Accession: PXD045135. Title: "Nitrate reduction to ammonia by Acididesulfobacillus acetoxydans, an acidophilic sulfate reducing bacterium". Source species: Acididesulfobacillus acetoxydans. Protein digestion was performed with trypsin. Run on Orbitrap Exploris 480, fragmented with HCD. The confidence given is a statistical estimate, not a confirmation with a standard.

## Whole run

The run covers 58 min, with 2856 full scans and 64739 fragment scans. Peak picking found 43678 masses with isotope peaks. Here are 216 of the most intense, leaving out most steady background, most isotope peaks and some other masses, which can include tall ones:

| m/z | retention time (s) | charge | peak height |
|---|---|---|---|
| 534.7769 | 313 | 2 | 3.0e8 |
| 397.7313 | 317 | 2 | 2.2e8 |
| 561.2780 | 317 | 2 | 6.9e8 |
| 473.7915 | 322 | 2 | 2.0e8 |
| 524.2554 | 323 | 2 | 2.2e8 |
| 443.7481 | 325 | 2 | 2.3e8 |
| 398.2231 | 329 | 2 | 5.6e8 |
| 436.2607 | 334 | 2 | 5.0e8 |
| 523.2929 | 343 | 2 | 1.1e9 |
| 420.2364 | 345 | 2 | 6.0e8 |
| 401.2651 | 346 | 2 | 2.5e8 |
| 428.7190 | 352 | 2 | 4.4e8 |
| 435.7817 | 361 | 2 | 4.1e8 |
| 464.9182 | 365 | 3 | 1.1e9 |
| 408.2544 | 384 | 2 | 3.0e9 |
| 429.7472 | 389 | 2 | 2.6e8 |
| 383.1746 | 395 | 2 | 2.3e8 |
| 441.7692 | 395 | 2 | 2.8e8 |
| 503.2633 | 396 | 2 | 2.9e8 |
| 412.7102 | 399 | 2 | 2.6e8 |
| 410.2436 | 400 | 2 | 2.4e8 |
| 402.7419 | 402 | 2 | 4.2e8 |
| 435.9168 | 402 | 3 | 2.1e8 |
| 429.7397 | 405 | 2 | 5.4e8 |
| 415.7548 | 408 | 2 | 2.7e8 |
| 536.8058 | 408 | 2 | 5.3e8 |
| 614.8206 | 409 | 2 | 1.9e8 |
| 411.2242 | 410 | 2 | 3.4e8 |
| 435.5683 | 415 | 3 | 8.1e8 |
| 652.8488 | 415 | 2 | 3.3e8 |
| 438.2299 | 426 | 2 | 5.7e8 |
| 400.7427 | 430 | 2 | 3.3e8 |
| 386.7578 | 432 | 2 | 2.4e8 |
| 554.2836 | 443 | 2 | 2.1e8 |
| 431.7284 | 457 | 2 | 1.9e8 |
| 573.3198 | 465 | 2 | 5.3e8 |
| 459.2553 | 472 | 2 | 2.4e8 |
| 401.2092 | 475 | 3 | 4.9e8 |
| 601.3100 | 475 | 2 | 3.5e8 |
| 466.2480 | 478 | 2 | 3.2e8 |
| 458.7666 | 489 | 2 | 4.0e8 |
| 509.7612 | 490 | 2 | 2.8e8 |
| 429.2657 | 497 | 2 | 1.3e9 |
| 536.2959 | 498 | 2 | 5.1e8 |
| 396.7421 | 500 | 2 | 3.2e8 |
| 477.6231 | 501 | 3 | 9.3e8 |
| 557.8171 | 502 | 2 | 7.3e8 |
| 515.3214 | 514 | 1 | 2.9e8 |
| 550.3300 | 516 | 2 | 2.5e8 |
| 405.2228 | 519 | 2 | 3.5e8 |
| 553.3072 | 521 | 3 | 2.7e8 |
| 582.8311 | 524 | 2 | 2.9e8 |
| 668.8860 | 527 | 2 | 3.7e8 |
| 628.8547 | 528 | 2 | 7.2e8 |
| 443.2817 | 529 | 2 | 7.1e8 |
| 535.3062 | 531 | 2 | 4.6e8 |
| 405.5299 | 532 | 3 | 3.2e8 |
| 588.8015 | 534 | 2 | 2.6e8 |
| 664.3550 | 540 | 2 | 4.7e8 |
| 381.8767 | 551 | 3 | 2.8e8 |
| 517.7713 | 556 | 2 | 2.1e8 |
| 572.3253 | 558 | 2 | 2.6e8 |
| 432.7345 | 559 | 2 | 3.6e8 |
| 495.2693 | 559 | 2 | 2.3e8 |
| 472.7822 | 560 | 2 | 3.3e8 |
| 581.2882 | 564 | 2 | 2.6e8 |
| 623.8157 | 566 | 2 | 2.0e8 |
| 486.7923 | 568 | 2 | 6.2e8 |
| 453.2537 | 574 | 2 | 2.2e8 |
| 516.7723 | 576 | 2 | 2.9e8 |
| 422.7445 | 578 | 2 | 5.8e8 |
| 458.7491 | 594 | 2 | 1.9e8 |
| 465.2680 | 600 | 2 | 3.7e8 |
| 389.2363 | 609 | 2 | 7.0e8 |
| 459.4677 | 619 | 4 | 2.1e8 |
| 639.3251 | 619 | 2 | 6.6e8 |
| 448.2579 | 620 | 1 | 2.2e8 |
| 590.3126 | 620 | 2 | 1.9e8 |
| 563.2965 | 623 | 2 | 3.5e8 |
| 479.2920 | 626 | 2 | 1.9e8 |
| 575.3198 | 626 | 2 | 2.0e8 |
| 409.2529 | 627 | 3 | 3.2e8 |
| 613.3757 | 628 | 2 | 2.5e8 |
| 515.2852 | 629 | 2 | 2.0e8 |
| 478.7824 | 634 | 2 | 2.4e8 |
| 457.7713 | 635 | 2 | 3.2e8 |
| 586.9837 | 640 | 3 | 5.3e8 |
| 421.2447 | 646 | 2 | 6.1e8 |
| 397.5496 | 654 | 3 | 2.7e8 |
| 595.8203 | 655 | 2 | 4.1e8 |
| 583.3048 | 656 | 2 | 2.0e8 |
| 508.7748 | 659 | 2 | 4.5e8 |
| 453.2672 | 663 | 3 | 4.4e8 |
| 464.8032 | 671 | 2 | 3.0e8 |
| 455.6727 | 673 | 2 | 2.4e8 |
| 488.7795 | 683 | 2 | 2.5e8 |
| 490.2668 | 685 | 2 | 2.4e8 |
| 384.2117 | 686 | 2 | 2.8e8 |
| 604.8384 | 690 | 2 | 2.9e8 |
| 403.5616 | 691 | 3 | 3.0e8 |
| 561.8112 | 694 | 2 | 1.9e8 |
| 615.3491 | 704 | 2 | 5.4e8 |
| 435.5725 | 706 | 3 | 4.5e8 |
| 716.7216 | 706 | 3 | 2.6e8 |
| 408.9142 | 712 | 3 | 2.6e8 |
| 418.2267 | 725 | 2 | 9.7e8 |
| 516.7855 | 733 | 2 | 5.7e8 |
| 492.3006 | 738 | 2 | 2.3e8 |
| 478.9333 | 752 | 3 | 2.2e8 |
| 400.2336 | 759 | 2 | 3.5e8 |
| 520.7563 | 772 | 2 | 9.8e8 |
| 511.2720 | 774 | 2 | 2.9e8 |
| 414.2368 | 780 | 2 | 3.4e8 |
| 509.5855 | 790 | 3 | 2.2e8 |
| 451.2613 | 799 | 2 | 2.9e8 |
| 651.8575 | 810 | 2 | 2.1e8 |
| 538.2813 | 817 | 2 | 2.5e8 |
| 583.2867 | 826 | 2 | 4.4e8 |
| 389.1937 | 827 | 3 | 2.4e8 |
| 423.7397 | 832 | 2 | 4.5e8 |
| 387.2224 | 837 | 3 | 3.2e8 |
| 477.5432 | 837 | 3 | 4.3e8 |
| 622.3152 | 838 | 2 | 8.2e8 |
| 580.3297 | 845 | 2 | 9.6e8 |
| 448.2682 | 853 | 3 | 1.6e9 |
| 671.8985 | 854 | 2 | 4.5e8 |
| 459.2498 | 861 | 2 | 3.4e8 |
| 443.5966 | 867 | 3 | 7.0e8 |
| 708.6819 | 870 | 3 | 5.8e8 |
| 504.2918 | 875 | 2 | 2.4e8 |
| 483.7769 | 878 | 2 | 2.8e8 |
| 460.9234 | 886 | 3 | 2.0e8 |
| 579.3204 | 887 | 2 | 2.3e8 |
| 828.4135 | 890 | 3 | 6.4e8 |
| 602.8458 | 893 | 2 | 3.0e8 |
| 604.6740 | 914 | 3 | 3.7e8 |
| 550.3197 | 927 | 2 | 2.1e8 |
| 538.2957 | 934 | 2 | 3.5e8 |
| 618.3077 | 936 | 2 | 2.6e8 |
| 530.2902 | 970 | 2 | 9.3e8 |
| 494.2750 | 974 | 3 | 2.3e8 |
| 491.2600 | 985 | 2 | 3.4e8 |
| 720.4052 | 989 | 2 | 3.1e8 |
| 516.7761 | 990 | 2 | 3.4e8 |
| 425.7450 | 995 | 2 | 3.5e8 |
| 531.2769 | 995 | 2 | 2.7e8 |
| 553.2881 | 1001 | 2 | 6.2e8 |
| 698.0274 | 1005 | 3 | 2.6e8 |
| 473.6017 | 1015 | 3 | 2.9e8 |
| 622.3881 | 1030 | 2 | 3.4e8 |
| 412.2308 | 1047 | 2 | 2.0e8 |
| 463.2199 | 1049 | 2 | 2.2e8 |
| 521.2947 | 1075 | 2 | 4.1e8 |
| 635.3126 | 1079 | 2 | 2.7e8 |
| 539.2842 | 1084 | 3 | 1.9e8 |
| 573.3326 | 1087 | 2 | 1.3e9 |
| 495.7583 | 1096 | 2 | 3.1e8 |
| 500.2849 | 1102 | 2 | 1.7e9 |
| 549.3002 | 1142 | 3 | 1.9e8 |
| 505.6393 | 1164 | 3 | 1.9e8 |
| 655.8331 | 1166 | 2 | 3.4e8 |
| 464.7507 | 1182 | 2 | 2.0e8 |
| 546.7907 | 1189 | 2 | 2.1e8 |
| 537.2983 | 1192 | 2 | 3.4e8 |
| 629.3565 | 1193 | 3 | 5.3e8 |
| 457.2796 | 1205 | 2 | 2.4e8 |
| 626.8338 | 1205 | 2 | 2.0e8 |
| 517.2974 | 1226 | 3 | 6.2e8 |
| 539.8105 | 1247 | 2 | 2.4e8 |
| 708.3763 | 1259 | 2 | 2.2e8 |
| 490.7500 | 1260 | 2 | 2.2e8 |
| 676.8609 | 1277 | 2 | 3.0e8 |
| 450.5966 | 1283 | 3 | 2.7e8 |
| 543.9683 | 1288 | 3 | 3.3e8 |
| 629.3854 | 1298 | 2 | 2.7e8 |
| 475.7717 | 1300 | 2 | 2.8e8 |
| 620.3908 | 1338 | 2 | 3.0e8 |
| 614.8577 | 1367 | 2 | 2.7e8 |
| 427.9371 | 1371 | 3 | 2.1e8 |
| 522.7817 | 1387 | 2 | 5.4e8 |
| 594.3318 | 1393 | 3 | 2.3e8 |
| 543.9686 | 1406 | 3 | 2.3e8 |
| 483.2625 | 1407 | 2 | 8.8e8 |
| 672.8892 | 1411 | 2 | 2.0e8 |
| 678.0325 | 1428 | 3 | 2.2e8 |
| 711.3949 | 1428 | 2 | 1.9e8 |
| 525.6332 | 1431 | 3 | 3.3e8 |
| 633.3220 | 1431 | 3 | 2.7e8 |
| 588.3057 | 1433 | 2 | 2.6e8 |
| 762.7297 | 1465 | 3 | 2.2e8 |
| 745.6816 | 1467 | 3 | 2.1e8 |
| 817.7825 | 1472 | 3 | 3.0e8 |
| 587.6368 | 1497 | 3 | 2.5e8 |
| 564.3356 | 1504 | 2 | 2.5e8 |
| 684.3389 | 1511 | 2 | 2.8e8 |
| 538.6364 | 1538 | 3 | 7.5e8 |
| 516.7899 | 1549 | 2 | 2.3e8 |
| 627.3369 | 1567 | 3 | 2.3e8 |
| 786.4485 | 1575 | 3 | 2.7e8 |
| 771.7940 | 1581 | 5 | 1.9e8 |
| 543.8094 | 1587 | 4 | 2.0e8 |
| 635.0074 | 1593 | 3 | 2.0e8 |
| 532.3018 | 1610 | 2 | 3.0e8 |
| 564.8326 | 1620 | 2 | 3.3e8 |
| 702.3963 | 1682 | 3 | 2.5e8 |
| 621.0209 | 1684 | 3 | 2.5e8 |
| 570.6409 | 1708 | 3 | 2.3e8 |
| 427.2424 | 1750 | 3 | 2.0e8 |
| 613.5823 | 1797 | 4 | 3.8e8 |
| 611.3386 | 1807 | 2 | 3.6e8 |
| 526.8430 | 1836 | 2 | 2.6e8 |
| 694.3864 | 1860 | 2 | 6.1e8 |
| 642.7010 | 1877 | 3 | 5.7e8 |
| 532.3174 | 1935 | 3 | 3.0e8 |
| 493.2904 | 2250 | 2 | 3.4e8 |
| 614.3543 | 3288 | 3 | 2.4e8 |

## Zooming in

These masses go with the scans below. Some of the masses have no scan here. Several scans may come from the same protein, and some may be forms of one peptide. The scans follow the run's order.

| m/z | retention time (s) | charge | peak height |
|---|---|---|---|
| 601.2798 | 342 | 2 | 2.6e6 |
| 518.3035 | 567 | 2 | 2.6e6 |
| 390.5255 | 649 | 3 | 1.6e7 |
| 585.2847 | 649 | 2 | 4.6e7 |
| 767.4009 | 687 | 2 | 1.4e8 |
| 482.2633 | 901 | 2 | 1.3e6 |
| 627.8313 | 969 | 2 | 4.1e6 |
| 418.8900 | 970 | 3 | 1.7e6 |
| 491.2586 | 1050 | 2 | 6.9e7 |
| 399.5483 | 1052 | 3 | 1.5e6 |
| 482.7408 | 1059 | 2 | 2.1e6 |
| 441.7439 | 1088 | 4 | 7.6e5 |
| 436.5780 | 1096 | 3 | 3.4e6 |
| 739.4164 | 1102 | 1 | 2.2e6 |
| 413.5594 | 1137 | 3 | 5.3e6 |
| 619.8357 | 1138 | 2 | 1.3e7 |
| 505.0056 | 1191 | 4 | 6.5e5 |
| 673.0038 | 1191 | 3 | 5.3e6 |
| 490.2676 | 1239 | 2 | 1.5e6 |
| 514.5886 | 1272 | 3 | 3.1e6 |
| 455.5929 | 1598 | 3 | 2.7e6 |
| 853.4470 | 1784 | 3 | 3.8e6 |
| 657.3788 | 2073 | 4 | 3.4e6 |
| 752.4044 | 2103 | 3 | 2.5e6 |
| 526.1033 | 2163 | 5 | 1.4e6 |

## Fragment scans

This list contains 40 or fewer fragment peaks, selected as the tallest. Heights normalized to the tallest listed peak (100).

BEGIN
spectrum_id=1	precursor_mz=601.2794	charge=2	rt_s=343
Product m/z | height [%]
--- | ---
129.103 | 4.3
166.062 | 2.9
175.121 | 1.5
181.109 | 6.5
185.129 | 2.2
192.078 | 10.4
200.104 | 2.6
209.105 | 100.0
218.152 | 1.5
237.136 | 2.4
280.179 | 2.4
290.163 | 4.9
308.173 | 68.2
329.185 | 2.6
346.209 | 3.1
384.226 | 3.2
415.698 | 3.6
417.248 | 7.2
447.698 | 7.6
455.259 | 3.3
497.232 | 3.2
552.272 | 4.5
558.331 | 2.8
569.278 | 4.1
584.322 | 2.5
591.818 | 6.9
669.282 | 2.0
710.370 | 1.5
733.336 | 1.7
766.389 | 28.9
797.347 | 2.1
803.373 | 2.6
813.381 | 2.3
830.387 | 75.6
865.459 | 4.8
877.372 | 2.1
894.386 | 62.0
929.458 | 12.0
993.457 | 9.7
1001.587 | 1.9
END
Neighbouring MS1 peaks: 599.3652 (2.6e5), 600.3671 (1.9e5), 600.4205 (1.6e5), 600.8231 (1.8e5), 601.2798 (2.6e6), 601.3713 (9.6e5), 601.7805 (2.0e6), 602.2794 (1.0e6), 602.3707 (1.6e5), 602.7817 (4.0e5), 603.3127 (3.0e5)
Marked peaks:
y1 +R	175.12
y5	669.28
y7 +PQ	894.39
y7^2	447.70
y8 +V	993.46
y8^2	497.23
b2 +AH	209.11
b3 +V	308.17
y6-CH4SO	733.34
y7-CH4SO	830.39
y7-NH3	877.37
y7-CH4SO^2	415.70
y8-CH4SO	929.46
b3-H2O	290.16
a2	181.11
a3	280.18
precursor-CH4SO^2	569.28
internal QA	200.10
internal HV	237.14
Possible identities: {"AHVPQAEM[Oxidation]M[Oxidation]R": 0.90}

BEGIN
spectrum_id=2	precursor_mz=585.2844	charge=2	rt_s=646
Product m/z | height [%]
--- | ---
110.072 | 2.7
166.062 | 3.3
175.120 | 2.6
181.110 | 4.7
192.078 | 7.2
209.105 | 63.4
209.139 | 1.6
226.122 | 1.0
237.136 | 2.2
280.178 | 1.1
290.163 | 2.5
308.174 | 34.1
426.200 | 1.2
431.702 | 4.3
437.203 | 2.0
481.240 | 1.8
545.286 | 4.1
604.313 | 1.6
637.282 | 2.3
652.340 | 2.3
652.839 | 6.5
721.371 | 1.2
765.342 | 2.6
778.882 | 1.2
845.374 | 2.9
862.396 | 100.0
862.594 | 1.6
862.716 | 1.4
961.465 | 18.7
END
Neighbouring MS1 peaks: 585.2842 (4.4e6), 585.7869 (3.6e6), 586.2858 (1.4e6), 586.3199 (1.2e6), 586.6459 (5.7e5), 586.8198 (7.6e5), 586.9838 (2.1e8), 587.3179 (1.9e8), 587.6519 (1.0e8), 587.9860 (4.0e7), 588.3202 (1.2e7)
Compared with scan 1, this peptide measures about 31.99 Da lighter. Shared peaks include that scan's b2, b3 and y1. Moved by the same mass, divided by the ion's charge: scan 1's y5 to 637.28, y7 to 862.40, y7^2 to 431.70, y8 to 961.47, y8^2 to 481.24.
Marked peaks:
y1 +R	175.12
y3 +MM	437.20
y5 +AE	637.28
y6 +Q	765.34
y7 +P	862.40
y7^2	431.70
y8 +V	961.47
y8^2	481.24
b2 +AH	209.11
b3 +V	308.17
y7-NH3	845.37
b3-H2O	290.16
a2	181.11
a3	280.18
internal HV-CO	209.14
internal PQ	226.12
internal HV	237.14
internal PQAE	426.20
imm(H)	110.07
Possible identities: {"AHVPQAEMMR": 0.99}

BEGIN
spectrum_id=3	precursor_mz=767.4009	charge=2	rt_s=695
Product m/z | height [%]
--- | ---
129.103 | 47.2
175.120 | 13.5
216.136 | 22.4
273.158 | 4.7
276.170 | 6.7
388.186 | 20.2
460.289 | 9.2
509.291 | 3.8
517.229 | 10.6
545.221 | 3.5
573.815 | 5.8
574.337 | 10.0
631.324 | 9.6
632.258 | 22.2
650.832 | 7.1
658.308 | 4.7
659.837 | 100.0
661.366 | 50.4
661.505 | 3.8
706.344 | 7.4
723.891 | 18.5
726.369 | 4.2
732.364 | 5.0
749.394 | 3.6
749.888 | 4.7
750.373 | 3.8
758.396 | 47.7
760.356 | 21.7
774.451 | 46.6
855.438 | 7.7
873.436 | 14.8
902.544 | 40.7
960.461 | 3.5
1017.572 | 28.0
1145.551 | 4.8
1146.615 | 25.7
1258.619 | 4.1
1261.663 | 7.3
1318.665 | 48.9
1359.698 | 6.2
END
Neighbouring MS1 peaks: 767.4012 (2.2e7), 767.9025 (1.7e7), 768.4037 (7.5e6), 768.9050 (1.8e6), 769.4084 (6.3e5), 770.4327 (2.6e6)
Marked peaks:
y1 +R	175.12
y2 +T	276.17
y4 +AL	460.29
y5 +N	574.34
y6 +S	661.37
y7 +L	774.45
y8 +K	902.54
y9 +D	1017.57
y9^2	509.29
y10 +E	1146.62
y10^2	573.82
y11 +D	1261.66
y11^2	631.32
y12 +G	1318.67
y12^2	659.84
y13^2 +K	723.89
b2 +SK	216.14
b3 +G	273.16
b4 +D	388.19
b5 +E	517.23
b6 +D	632.26
b7 +K	760.36
b8 +L	873.44
b9 +S	960.46
b11 +NA	1145.55
b12 +L	1258.62
b13 +T	1359.70
y12-H2O^2	650.83
b8-H2O	855.44
precursor-H2O^2	758.40
Possible identities: {"SKGDEDKLSNALTR": 0.99}

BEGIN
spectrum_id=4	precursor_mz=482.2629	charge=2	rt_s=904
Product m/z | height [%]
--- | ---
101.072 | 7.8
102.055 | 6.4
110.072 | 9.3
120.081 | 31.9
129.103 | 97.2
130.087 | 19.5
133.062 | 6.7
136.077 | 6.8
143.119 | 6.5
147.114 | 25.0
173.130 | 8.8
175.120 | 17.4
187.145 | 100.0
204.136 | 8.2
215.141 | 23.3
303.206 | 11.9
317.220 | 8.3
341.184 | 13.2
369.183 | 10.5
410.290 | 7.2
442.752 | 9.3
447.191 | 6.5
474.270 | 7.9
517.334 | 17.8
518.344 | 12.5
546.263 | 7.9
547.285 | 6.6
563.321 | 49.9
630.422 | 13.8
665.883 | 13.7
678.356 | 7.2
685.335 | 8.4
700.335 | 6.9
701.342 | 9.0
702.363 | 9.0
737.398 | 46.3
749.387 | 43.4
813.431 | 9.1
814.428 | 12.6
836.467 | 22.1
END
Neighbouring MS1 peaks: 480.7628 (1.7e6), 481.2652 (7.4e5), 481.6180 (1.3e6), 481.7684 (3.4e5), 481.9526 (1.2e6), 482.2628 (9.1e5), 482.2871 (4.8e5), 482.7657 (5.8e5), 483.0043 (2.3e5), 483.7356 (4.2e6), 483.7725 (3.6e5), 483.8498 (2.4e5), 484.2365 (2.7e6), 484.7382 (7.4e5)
Marked peaks:
y1 +K	147.11
y2 +G	204.14
y3 +V	303.21
y5 +PY	563.32
y6 +D	678.36
y7 +A	749.39
b2 +TL	215.14
y1-H2O	129.10
y1-NH3	130.09
a2	187.15
internal ADPY	447.19
imm(Y)	136.08
Possible identities: {"TLADPYVGK": 0.99}
Probable co-eluting peptide: IDRENGKISLGLK, charge 3, m/z 481.62; its peaks: y3 317.22, y6 630.42, b6 685.34, b7 813.43

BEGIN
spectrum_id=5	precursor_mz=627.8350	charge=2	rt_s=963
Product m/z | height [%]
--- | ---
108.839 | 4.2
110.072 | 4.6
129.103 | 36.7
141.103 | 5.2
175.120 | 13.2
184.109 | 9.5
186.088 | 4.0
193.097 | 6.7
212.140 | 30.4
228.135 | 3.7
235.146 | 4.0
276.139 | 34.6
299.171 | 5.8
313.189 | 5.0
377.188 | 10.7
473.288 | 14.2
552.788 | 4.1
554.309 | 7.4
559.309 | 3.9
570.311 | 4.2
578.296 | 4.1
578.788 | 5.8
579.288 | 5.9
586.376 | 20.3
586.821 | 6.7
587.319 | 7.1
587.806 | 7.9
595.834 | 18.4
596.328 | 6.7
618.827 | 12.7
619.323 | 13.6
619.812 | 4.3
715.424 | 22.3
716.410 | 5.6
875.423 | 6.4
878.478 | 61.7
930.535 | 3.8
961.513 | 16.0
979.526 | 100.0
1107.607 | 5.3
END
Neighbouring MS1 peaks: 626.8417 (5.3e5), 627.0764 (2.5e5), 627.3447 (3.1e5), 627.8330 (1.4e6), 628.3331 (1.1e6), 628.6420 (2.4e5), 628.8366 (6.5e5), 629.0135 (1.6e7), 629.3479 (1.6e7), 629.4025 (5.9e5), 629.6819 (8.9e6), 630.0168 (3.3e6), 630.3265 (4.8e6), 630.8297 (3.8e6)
Marked peaks:
y1 +R	175.12
y4 +ANL	473.29
y5 +L	586.38
y7 +YE	878.48
y8 +T	979.53
y9^2 +K	554.31
b2 +M[Oxidation]K	276.14
b3 +T	377.19
y8-H2O	961.51
b2-CH4SO	212.14
b3-CH4SO	313.19
precursor-CH4SO^2	595.83
precursor-H2O^2	618.83
precursor-NH3^2	619.32
internal AN	186.09
internal NL	228.14
internal LAN	299.17
Possible identities: {"M[Oxidation]KTYELANLR": 0.99}

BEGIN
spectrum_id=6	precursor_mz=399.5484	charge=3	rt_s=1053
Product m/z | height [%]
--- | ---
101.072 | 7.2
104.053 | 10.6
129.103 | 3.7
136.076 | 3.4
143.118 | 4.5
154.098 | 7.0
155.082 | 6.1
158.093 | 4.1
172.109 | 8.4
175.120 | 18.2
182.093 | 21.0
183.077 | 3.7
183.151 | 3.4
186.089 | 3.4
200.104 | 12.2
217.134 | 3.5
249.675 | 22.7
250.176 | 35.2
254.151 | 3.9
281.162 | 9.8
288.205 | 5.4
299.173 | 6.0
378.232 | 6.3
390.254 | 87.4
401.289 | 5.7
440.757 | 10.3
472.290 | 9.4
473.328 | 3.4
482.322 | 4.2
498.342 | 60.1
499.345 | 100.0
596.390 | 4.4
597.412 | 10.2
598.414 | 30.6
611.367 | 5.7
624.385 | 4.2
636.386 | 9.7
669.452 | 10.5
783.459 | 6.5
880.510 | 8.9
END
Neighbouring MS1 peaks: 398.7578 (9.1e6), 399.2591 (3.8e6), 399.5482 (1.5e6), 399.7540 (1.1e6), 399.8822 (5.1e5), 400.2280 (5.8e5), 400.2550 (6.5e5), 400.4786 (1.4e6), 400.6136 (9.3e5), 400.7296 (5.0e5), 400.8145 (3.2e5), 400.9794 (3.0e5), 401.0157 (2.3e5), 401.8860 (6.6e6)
Marked peaks:
y4	473.33
y5 +Y	636.39
y6 +F	783.46
y7 +P	880.51
y7^2	440.76
y1-H2O	129.10
y3-NH3^2	172.11
imm(Q)	101.07
imm(M)	104.05
imm(Y)	136.08
Possible identities: {"MGQPFYLRGK": 0.90}
Probable co-eluting peptide: QAVPLLR, charge 2, m/z 398.76; its peaks: y1 175.12, b2 200.10, y2 288.21, b3 299.17, y3 401.29, y4 498.34, y5 597.41

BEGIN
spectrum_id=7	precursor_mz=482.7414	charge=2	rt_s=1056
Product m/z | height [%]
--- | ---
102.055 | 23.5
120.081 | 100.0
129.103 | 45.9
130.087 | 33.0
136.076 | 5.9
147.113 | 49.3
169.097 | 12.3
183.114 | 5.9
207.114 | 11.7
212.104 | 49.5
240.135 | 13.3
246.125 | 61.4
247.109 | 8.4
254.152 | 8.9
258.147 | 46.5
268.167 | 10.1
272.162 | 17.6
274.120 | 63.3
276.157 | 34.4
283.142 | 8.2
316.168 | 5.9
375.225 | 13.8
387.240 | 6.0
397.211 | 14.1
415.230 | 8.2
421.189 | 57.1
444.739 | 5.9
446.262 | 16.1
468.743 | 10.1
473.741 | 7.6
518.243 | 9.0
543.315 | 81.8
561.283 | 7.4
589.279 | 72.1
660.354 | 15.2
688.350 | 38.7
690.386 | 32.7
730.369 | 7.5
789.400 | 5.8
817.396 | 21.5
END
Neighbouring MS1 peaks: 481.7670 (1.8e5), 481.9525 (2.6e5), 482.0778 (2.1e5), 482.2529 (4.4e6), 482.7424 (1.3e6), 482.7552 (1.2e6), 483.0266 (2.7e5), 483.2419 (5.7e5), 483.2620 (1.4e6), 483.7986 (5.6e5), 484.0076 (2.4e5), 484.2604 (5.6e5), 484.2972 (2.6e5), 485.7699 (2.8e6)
Marked peaks:
y1 +K	147.11
y2 +E	276.16
y3 +V	375.23
y4 +A	446.26
y5 +P	543.32
y5^2	272.16
y6 +F	690.39
y1-H2O	129.10
y1-NH3	130.09
y2-H2O	258.15
a2	247.11
precursor-H2O^2	473.74
internal PA	169.10
internal PAV	268.17
internal FPA	316.17
internal PAVE	397.21
imm(E)	102.06
imm(F)	120.08
imm(Y)	136.08
Possible identities: {"[Gln->pyro-Glu]-QYFPAVEK": 0.90}

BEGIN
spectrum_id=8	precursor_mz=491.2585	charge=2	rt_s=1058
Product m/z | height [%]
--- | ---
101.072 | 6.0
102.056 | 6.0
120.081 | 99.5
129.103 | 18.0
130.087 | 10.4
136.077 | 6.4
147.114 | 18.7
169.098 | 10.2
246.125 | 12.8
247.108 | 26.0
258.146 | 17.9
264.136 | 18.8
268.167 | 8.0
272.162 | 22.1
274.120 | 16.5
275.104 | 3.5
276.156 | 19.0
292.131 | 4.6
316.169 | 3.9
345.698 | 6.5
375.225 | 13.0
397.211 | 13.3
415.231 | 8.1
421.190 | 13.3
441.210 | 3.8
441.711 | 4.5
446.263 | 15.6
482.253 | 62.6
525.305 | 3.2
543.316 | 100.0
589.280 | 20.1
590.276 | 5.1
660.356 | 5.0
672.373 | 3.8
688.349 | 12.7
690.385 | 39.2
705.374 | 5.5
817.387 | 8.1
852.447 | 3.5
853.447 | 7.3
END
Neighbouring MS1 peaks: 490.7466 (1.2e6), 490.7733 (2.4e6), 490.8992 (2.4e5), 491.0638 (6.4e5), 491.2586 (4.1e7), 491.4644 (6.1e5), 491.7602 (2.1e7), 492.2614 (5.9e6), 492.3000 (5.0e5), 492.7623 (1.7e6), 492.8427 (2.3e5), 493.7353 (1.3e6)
Relative to scan 7, this peptide measures about 17.03 Da heavier. The peaks in common include scan 7's y1, y2, y3, y4, y5, y5^2 and y6.
Marked peaks:
y1 +K	147.11
y2 +E	276.16
y3 +V	375.23
y4 +A	446.26
y5 +P	543.32
y5^2	272.16
y6 +F	690.39
y6^2	345.70
y7 +Y	853.45
b2 +QY	292.13
y1-H2O	129.10
y1-NH3	130.09
y2-H2O	258.15
y5-H2O	525.31
y6-H2O	672.37
b2-H2O	274.12
b2-NH3	275.10
b3-H2O	421.19
b5-H2O	589.28
b6-H2O	688.35
b7-H2O	817.39
a1	101.07
a2	264.14
precursor-H2O^2	482.25
internal PA	169.10
internal PAV	268.17
internal FPA	316.17
internal PAVE	397.21
imm(E)	102.06
imm(F)	120.08
imm(Y)	136.08
Possible identities: {"QYFPAVEK": 0.99}

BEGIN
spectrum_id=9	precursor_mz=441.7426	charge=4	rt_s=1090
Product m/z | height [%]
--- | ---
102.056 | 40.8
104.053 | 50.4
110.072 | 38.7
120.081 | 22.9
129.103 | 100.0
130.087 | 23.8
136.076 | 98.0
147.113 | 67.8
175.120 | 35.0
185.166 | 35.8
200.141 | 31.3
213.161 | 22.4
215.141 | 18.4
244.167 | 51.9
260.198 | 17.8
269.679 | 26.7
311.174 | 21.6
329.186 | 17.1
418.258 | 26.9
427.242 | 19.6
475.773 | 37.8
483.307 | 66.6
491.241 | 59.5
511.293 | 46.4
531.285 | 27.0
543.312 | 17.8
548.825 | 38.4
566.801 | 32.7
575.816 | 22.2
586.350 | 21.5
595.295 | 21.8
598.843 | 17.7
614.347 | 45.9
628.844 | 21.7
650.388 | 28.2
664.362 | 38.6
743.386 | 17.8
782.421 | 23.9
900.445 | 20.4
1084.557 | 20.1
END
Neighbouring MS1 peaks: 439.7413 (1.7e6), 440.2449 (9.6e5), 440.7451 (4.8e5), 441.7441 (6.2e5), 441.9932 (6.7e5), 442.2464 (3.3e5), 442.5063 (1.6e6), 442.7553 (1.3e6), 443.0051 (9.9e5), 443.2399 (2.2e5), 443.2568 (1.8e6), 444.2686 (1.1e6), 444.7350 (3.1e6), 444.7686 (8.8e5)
Marked peaks:
y1 +K	147.11
y2 +I	260.20
y4^2 +QV	244.17
y5 +Y	650.39
y7^2 +GK	418.26
y8^2 +D	475.77
y9^2 +A	511.29
y10^2 +E	575.82
b5	483.31
b6 +M	614.35
b7 +E	743.39
y1-H2O	129.10
y1-NH3	130.09
y10-H2O^2	566.80
a6	586.35
internal VL-CO	185.17
internal VL	213.16
imm(E)	102.06
imm(M)	104.05
imm(Y)	136.08
Possible identities: {"GRVLGMEADGKYQVIK": 0.99}

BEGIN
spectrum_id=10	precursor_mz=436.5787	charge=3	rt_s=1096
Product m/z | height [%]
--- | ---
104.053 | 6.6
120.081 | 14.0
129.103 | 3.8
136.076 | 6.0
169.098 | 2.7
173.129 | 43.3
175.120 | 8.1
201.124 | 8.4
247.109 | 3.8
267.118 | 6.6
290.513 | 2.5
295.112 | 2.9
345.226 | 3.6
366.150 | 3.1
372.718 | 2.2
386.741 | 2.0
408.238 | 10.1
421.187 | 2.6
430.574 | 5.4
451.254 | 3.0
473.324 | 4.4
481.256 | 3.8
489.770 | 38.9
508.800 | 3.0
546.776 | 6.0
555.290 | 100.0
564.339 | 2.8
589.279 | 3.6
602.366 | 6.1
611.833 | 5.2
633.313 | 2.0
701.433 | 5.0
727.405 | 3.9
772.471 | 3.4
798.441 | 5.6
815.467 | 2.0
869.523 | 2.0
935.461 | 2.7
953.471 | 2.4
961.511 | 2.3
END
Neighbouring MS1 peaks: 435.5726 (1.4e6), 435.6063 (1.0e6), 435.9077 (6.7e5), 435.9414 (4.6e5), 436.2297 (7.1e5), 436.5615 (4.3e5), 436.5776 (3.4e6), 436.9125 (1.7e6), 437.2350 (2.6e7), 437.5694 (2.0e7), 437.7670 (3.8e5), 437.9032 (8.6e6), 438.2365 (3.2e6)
Against scan 8, this peptide measures about 326.21 Da heavier. Shifted by that mass: that scan's y1 to 473.32 (y4 here), y2 to 602.37 (y5 here), y3 to 701.43 (y6 here), y4 to 772.47 (y7 here), y5 to 869.52 (y8 here).
Marked peaks:
y1 +R	175.12
y3 +GI	345.23
y4 +K	473.32
y5 +E	602.37
y6 +V	701.43
y7 +A	772.47
y7^2	386.74
y8 +P	869.52
y8^3	290.51
y9^2 +F	508.80
b3-H2O	421.19
b5-H2O	589.28
precursor-H2O^3	430.57
imm(F)	120.08
imm(Y)	136.08
Possible identities: {"QYFPAVEKGIR": 0.99}

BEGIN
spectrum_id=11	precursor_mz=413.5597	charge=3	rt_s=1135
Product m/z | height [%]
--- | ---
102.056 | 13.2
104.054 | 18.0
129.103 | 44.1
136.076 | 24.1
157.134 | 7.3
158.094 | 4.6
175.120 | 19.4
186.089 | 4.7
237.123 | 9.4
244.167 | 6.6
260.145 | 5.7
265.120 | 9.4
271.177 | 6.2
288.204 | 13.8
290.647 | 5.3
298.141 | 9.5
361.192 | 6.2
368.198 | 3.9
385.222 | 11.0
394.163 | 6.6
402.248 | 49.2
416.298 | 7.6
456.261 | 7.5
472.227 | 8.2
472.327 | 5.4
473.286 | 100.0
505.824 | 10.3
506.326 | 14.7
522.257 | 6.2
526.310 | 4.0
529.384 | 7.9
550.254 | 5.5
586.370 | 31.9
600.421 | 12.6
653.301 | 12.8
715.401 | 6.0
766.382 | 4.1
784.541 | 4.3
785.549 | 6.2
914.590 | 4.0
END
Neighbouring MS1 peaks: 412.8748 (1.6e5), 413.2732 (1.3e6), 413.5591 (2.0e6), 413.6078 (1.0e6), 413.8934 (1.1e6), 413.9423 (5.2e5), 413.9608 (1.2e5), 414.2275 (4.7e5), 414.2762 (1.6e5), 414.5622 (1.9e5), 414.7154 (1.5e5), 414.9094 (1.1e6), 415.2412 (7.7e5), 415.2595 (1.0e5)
Against scan 5, the neutral mass is about 16.00 Da lighter. Shared peaks include scan 5's y1, y4 and y5. Moved by the same mass: that scan's b2 to 260.15, b3 to 361.19.
Marked peaks:
y1 +R	175.12
y2 +L	288.20
y3 +N	402.25
y4 +A	473.29
y5 +L	586.37
b2 +MK	260.15
b3 +T	361.19
b5 +YE	653.30
b6 +L	766.38
y1-NH3	158.09
y2-NH3	271.18
y3-NH3	385.22
y4-NH3	456.26
internal AN	186.09
internal TY-CO	237.12
internal TY	265.12
internal TYE	394.16
internal KTYE	522.26
imm(E)	102.06
imm(M)	104.05
imm(Y)	136.08
Possible identities: {"MKTYELANLR": 0.95}

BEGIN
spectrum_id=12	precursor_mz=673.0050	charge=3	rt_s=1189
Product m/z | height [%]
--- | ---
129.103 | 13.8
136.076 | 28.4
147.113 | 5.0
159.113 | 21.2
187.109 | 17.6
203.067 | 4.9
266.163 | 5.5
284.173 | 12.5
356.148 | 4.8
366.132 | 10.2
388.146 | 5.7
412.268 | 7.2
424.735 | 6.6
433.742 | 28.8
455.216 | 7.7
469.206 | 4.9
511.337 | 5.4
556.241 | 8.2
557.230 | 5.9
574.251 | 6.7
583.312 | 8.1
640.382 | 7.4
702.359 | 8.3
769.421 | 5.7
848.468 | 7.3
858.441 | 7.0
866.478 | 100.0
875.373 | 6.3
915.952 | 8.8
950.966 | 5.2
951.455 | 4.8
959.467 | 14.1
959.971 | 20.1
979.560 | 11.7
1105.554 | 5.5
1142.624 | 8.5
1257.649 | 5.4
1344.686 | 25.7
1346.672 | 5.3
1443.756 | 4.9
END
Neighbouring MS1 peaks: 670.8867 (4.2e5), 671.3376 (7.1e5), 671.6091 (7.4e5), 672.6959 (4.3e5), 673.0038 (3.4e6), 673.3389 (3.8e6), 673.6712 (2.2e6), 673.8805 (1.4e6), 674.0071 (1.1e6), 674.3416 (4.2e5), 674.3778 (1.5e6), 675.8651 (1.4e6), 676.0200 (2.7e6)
Marked peaks:
y1 +K	147.11
y2 +H	284.17
y3 +K	412.27
y4 +V	511.34
y5 +E	640.38
y6 +E	769.42
y7 +P	866.48
y7^2	433.74
y8 +L	979.56
y9 +Y	1142.62
y10 +D	1257.65
y11 +S	1344.69
y12 +V	1443.76
y15^2 +GNT	858.44
y16^2 +D	915.95
y17^2 +S	959.47
b2 +VS	187.11
b6	574.25
b9 +VSD	875.37
y1-H2O	129.10
y2-H2O	266.16
y7-H2O	848.47
y7-H2O^2	424.74
b6-H2O	556.24
a2	159.11
internal SD	203.07
internal PEE	356.15
internal SDY	366.13
internal DGNT	388.15
internal PEEV	455.22
internal PEEVK	583.31
imm(Y)	136.08
y17^2 iso1	959.97
Possible identities: {"VSDGNTVSDYLPEEVKHK": 0.99}

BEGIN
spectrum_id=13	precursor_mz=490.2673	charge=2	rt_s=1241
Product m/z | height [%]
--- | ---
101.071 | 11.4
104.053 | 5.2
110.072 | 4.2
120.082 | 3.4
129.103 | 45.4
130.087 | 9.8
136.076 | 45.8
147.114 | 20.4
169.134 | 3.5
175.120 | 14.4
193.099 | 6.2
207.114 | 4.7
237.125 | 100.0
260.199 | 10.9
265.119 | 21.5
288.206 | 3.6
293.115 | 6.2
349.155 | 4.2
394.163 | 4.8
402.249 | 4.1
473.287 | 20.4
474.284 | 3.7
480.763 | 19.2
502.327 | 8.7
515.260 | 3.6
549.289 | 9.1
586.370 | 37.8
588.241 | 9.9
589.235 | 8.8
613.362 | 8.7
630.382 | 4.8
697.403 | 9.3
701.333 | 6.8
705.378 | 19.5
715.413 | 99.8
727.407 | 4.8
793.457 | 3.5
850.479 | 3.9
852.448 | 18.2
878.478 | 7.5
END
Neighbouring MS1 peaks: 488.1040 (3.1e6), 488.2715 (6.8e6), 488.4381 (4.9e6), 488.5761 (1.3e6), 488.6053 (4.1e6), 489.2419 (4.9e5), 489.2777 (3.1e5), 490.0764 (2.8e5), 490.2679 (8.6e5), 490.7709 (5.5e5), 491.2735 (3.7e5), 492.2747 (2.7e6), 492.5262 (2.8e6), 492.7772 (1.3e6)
Compared with scan 11, the neutral mass is about 259.14 Da lighter. The peaks in common include that scan's y1, y2, y3, y4 and y5. Shifted by that mass: that scan's b5 to 394.16 (b3 here).
Marked peaks:
y1 +R	175.12
y2 +L	288.21
y3 +N	402.25
y4 +A	473.29
y5 +L	586.37
y6 +E	715.41
y7 +Y	878.48
b2 +TY	265.12
b3 +E	394.16
y6-H2O	697.40
a2	237.13
internal YE	293.12
imm(Y)	136.08
Possible identities: {"TYELANLR": 0.99}

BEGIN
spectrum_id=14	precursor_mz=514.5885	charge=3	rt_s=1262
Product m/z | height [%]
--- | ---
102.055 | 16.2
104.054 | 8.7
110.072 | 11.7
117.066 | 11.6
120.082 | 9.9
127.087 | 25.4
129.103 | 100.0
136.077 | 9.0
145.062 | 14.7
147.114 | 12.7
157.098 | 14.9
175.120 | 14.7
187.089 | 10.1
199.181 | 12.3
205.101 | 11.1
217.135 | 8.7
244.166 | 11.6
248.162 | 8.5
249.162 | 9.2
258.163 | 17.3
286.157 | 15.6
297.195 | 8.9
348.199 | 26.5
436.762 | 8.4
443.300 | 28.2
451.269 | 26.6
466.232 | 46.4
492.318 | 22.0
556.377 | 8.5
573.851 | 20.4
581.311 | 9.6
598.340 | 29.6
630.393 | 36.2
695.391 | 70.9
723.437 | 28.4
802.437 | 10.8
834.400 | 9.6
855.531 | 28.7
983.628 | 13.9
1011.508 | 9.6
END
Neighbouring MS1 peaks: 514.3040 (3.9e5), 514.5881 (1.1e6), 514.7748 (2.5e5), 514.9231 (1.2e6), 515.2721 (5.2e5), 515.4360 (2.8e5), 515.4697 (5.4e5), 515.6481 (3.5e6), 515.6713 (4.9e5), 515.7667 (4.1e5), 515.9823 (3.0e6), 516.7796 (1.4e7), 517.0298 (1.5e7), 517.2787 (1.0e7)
Marked peaks:
y1 +R	175.12
y3 +YL	451.27
y4 +F	598.34
y5 +P	695.39
y5^2	348.20
y8 +MGQ	1011.51
b2 +GS	145.06
y4-NH3	581.31
a2	117.07
imm(E)	102.06
imm(M)	104.05
imm(F)	120.08
imm(Y)	136.08
Possible identities: {"GSEEKMGQPFYLR": 0.99}

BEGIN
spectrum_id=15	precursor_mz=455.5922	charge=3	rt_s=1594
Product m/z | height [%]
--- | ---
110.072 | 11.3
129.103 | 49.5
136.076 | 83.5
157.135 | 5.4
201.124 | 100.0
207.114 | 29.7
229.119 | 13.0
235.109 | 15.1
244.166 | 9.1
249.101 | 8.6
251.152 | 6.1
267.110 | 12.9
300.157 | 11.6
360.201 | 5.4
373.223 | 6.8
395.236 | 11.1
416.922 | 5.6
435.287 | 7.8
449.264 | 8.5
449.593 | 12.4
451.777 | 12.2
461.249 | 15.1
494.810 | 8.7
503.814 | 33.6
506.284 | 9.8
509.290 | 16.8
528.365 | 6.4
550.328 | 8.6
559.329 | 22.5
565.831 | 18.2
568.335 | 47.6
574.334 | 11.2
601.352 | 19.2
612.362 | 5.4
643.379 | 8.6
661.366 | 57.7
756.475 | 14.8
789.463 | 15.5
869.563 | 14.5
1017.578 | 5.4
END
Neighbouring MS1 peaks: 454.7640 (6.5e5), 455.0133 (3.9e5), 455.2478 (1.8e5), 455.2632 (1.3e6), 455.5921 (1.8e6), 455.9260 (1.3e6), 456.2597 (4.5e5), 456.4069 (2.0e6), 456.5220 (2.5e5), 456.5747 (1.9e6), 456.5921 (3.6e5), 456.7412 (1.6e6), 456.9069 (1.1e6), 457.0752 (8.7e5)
Marked peaks:
y3 +QGR	360.20
y4 +T	461.25
y5 +L	574.33
y6 +S	661.37
y7 +K	789.46
y7^2	395.24
y8^2 +L	451.78
y9 +D	1017.58
y9^2	509.29
y10^2 +I	565.83
y11^2 +A	601.35
b2 +YA	235.11
a2	207.11
precursor-H2O^3	449.59
internal SL	201.12
internal ID	229.12
internal AID	300.16
imm(Y)	136.08
Possible identities: {"YAIDLKSLTQGR": 0.99}

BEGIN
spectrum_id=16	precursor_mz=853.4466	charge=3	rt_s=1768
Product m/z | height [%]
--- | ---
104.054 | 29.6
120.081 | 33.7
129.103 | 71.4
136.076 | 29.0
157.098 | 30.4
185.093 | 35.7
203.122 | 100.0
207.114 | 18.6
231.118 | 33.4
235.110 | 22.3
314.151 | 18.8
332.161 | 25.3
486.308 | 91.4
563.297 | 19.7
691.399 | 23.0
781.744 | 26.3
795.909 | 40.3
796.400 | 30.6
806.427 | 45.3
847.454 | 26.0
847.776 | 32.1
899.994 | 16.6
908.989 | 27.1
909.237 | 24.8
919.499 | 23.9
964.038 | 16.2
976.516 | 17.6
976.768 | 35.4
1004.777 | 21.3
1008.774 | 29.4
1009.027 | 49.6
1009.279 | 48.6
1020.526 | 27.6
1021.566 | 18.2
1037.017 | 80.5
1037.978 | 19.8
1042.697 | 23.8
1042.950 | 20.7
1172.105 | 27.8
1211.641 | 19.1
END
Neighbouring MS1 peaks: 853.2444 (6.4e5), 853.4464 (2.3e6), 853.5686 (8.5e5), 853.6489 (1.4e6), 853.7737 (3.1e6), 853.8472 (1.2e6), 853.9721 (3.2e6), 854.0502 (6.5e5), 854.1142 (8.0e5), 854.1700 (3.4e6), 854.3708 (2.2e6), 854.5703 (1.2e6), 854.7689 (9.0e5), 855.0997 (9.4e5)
Marked peaks:
y4	486.31
y16^2	899.99
y17^2 +K	964.04
y18^2 +D	1021.57
y21^2 +GDE	1172.11
y21^3	781.74
b19^2	1037.02
b15-NH3^2	806.43
precursor-NH3^3	847.78
Possible identities: {"SKGDEDKLSNALTRLAEEDPTIR": 0.60, "something unlisted": 0.40}

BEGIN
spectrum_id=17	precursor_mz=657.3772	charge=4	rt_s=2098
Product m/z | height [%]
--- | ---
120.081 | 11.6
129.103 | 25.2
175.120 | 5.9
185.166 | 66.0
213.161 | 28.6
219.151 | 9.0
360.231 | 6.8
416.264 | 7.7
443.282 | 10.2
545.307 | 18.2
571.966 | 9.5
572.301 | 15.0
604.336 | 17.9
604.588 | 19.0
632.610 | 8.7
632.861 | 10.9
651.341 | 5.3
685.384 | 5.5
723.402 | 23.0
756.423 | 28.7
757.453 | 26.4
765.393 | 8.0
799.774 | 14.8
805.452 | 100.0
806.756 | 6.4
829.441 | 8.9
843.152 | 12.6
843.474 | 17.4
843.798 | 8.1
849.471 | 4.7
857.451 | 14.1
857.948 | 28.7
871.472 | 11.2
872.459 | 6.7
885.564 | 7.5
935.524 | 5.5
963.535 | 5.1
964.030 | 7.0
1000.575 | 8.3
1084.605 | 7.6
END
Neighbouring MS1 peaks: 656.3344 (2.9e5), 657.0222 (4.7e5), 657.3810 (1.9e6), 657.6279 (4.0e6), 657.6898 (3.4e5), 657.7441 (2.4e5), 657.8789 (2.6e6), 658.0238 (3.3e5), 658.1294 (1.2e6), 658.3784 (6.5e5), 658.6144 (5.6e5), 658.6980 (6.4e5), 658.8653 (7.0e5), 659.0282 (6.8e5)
Marked peaks:
y1 +R	175.12
y3 +QL	416.26
y4 +E	545.31
y6 +VL	757.45
y7 +K	885.56
y7^2	443.28
y8 +D	1000.58
y14^2	849.47
y16^2 +LD	963.54
y17^3 +K	685.38
y18^2 +N	1084.61
y18^3	723.40
y19^3 +V	756.42
y20^3 +F	805.45
y20^4	604.34
y21^3 +I	843.15
y21^4	632.61
b2 +VI	213.16
b3 +F	360.23
b15^2	871.47
b16^2 +K	935.52
a2	185.17
imm(F)	120.08
y20^4 iso1	604.59
y21^4 iso1	632.86
y16^2 iso1	964.03
Possible identities: {"VIFVNKLDRENANLDKVLEQLR": 0.99}

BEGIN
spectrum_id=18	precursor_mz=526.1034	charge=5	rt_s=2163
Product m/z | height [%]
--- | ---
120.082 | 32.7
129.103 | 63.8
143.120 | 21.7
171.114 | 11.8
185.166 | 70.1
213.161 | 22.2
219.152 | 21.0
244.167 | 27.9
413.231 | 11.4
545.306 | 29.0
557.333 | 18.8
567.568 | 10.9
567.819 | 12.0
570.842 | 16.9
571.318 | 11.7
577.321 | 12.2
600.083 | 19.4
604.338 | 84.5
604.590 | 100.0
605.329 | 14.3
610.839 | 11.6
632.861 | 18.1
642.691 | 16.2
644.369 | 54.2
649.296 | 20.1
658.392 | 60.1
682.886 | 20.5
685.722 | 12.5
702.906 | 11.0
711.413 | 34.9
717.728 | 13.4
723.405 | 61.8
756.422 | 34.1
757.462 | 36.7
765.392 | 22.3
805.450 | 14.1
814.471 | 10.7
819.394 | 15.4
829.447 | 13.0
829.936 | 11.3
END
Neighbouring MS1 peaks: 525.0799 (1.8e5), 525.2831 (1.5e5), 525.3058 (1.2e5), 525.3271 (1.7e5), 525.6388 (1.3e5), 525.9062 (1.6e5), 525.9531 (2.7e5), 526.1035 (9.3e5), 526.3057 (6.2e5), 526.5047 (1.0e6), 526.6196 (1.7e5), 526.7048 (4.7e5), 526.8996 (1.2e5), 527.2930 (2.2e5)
Same neutral mass as scan 17, at another charge. Recurring here: that scan's b2, y4, y6, y18^3, y19^3 and y20^3.
Marked peaks:
y4	545.31
y5 +L	658.39
y6 +V	757.46
y9^2 +LDK	557.33
y16^3	642.69
y18^3 +NK	723.41
y19^3 +V	756.42
y20^3 +F	805.45
b2 +VI	213.16
a2	185.17
imm(F)	120.08
Possible identities: {"VIFVNKLDRENANLDKVLEQLR": 0.90}

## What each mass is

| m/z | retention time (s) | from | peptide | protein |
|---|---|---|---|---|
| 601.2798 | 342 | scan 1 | AHVPQAEM[Oxidation]M[Oxidation]R | Elongation factor G (A0A8S0VWZ4) |
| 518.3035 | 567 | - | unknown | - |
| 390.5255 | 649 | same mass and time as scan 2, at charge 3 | AHVPQAEMMR | Elongation factor G (A0A8S0VWZ4) |
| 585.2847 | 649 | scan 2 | AHVPQAEMMR | Elongation factor G (A0A8S0VWZ4) |
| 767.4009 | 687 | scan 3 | SKGDEDKLSNALTR | Elongation factor G (A0A8S0VWZ4) |
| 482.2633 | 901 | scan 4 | TLADPYVGK | Elongation factor G (A0A8S0VWZ4) |
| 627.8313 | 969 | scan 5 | M[Oxidation]KTYELANLR | Elongation factor G (A0A8S0VWZ4) |
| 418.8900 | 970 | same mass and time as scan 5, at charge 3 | M[Oxidation]KTYELANLR | Elongation factor G (A0A8S0VWZ4) |
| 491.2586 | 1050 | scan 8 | QYFPAVEK | Elongation factor G (A0A8S0VWZ4) |
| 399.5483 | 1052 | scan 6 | MGQPFYLRGK | Elongation factor G (A0A8S0VWZ4) |
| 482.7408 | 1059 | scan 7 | [Gln->pyro-Glu]-QYFPAVEK | Elongation factor G (A0A8S0VWZ4) |
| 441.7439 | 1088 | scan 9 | GRVLGMEADGKYQVIK | Elongation factor G (A0A8S0VWZ4) |
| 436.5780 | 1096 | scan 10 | QYFPAVEKGIR | Elongation factor G (A0A8S0VWZ4) |
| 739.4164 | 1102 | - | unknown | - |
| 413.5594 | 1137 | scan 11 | MKTYELANLR | Elongation factor G (A0A8S0VWZ4) |
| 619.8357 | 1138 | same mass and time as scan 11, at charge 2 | MKTYELANLR | Elongation factor G (A0A8S0VWZ4) |
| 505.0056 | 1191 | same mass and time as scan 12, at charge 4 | VSDGNTVSDYLPEEVKHK | Elongation factor G (A0A8S0VWZ4) |
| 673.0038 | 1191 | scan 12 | VSDGNTVSDYLPEEVKHK | Elongation factor G (A0A8S0VWZ4) |
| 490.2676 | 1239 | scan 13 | TYELANLR | Elongation factor G (A0A8S0VWZ4) |
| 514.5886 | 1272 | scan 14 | GSEEKMGQPFYLR | Elongation factor G (A0A8S0VWZ4) |
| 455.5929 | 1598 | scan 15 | YAIDLKSLTQGR | Elongation factor G (A0A8S0VWZ4) |
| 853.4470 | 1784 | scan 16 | SKGDEDKLSNALTRLAEEDPTIR (uncertain) | Elongation factor G (A0A8S0VWZ4), if the peptide is right |
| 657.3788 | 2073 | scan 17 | VIFVNKLDRENANLDKVLEQLR | Elongation factor G (A0A8S0VWZ4) |
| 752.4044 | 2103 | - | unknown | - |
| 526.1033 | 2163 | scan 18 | VIFVNKLDRENANLDKVLEQLR | Elongation factor G (A0A8S0VWZ4) |

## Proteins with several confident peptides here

- Scans 1, 2, 3, 4, 5, 6, 7, 8, 9, 10, 11, 12, 13, 14, 15, 17 and 18: 13 peptides of Elongation factor G (DEACI_2069, A0A8S0VWZ4). These scans cover residues 1-10, 42-59, 130-151, 294-302, 325-339, 394-407, 513-523 and 605-642 of its 673 residues. Scan 16 may belong here too.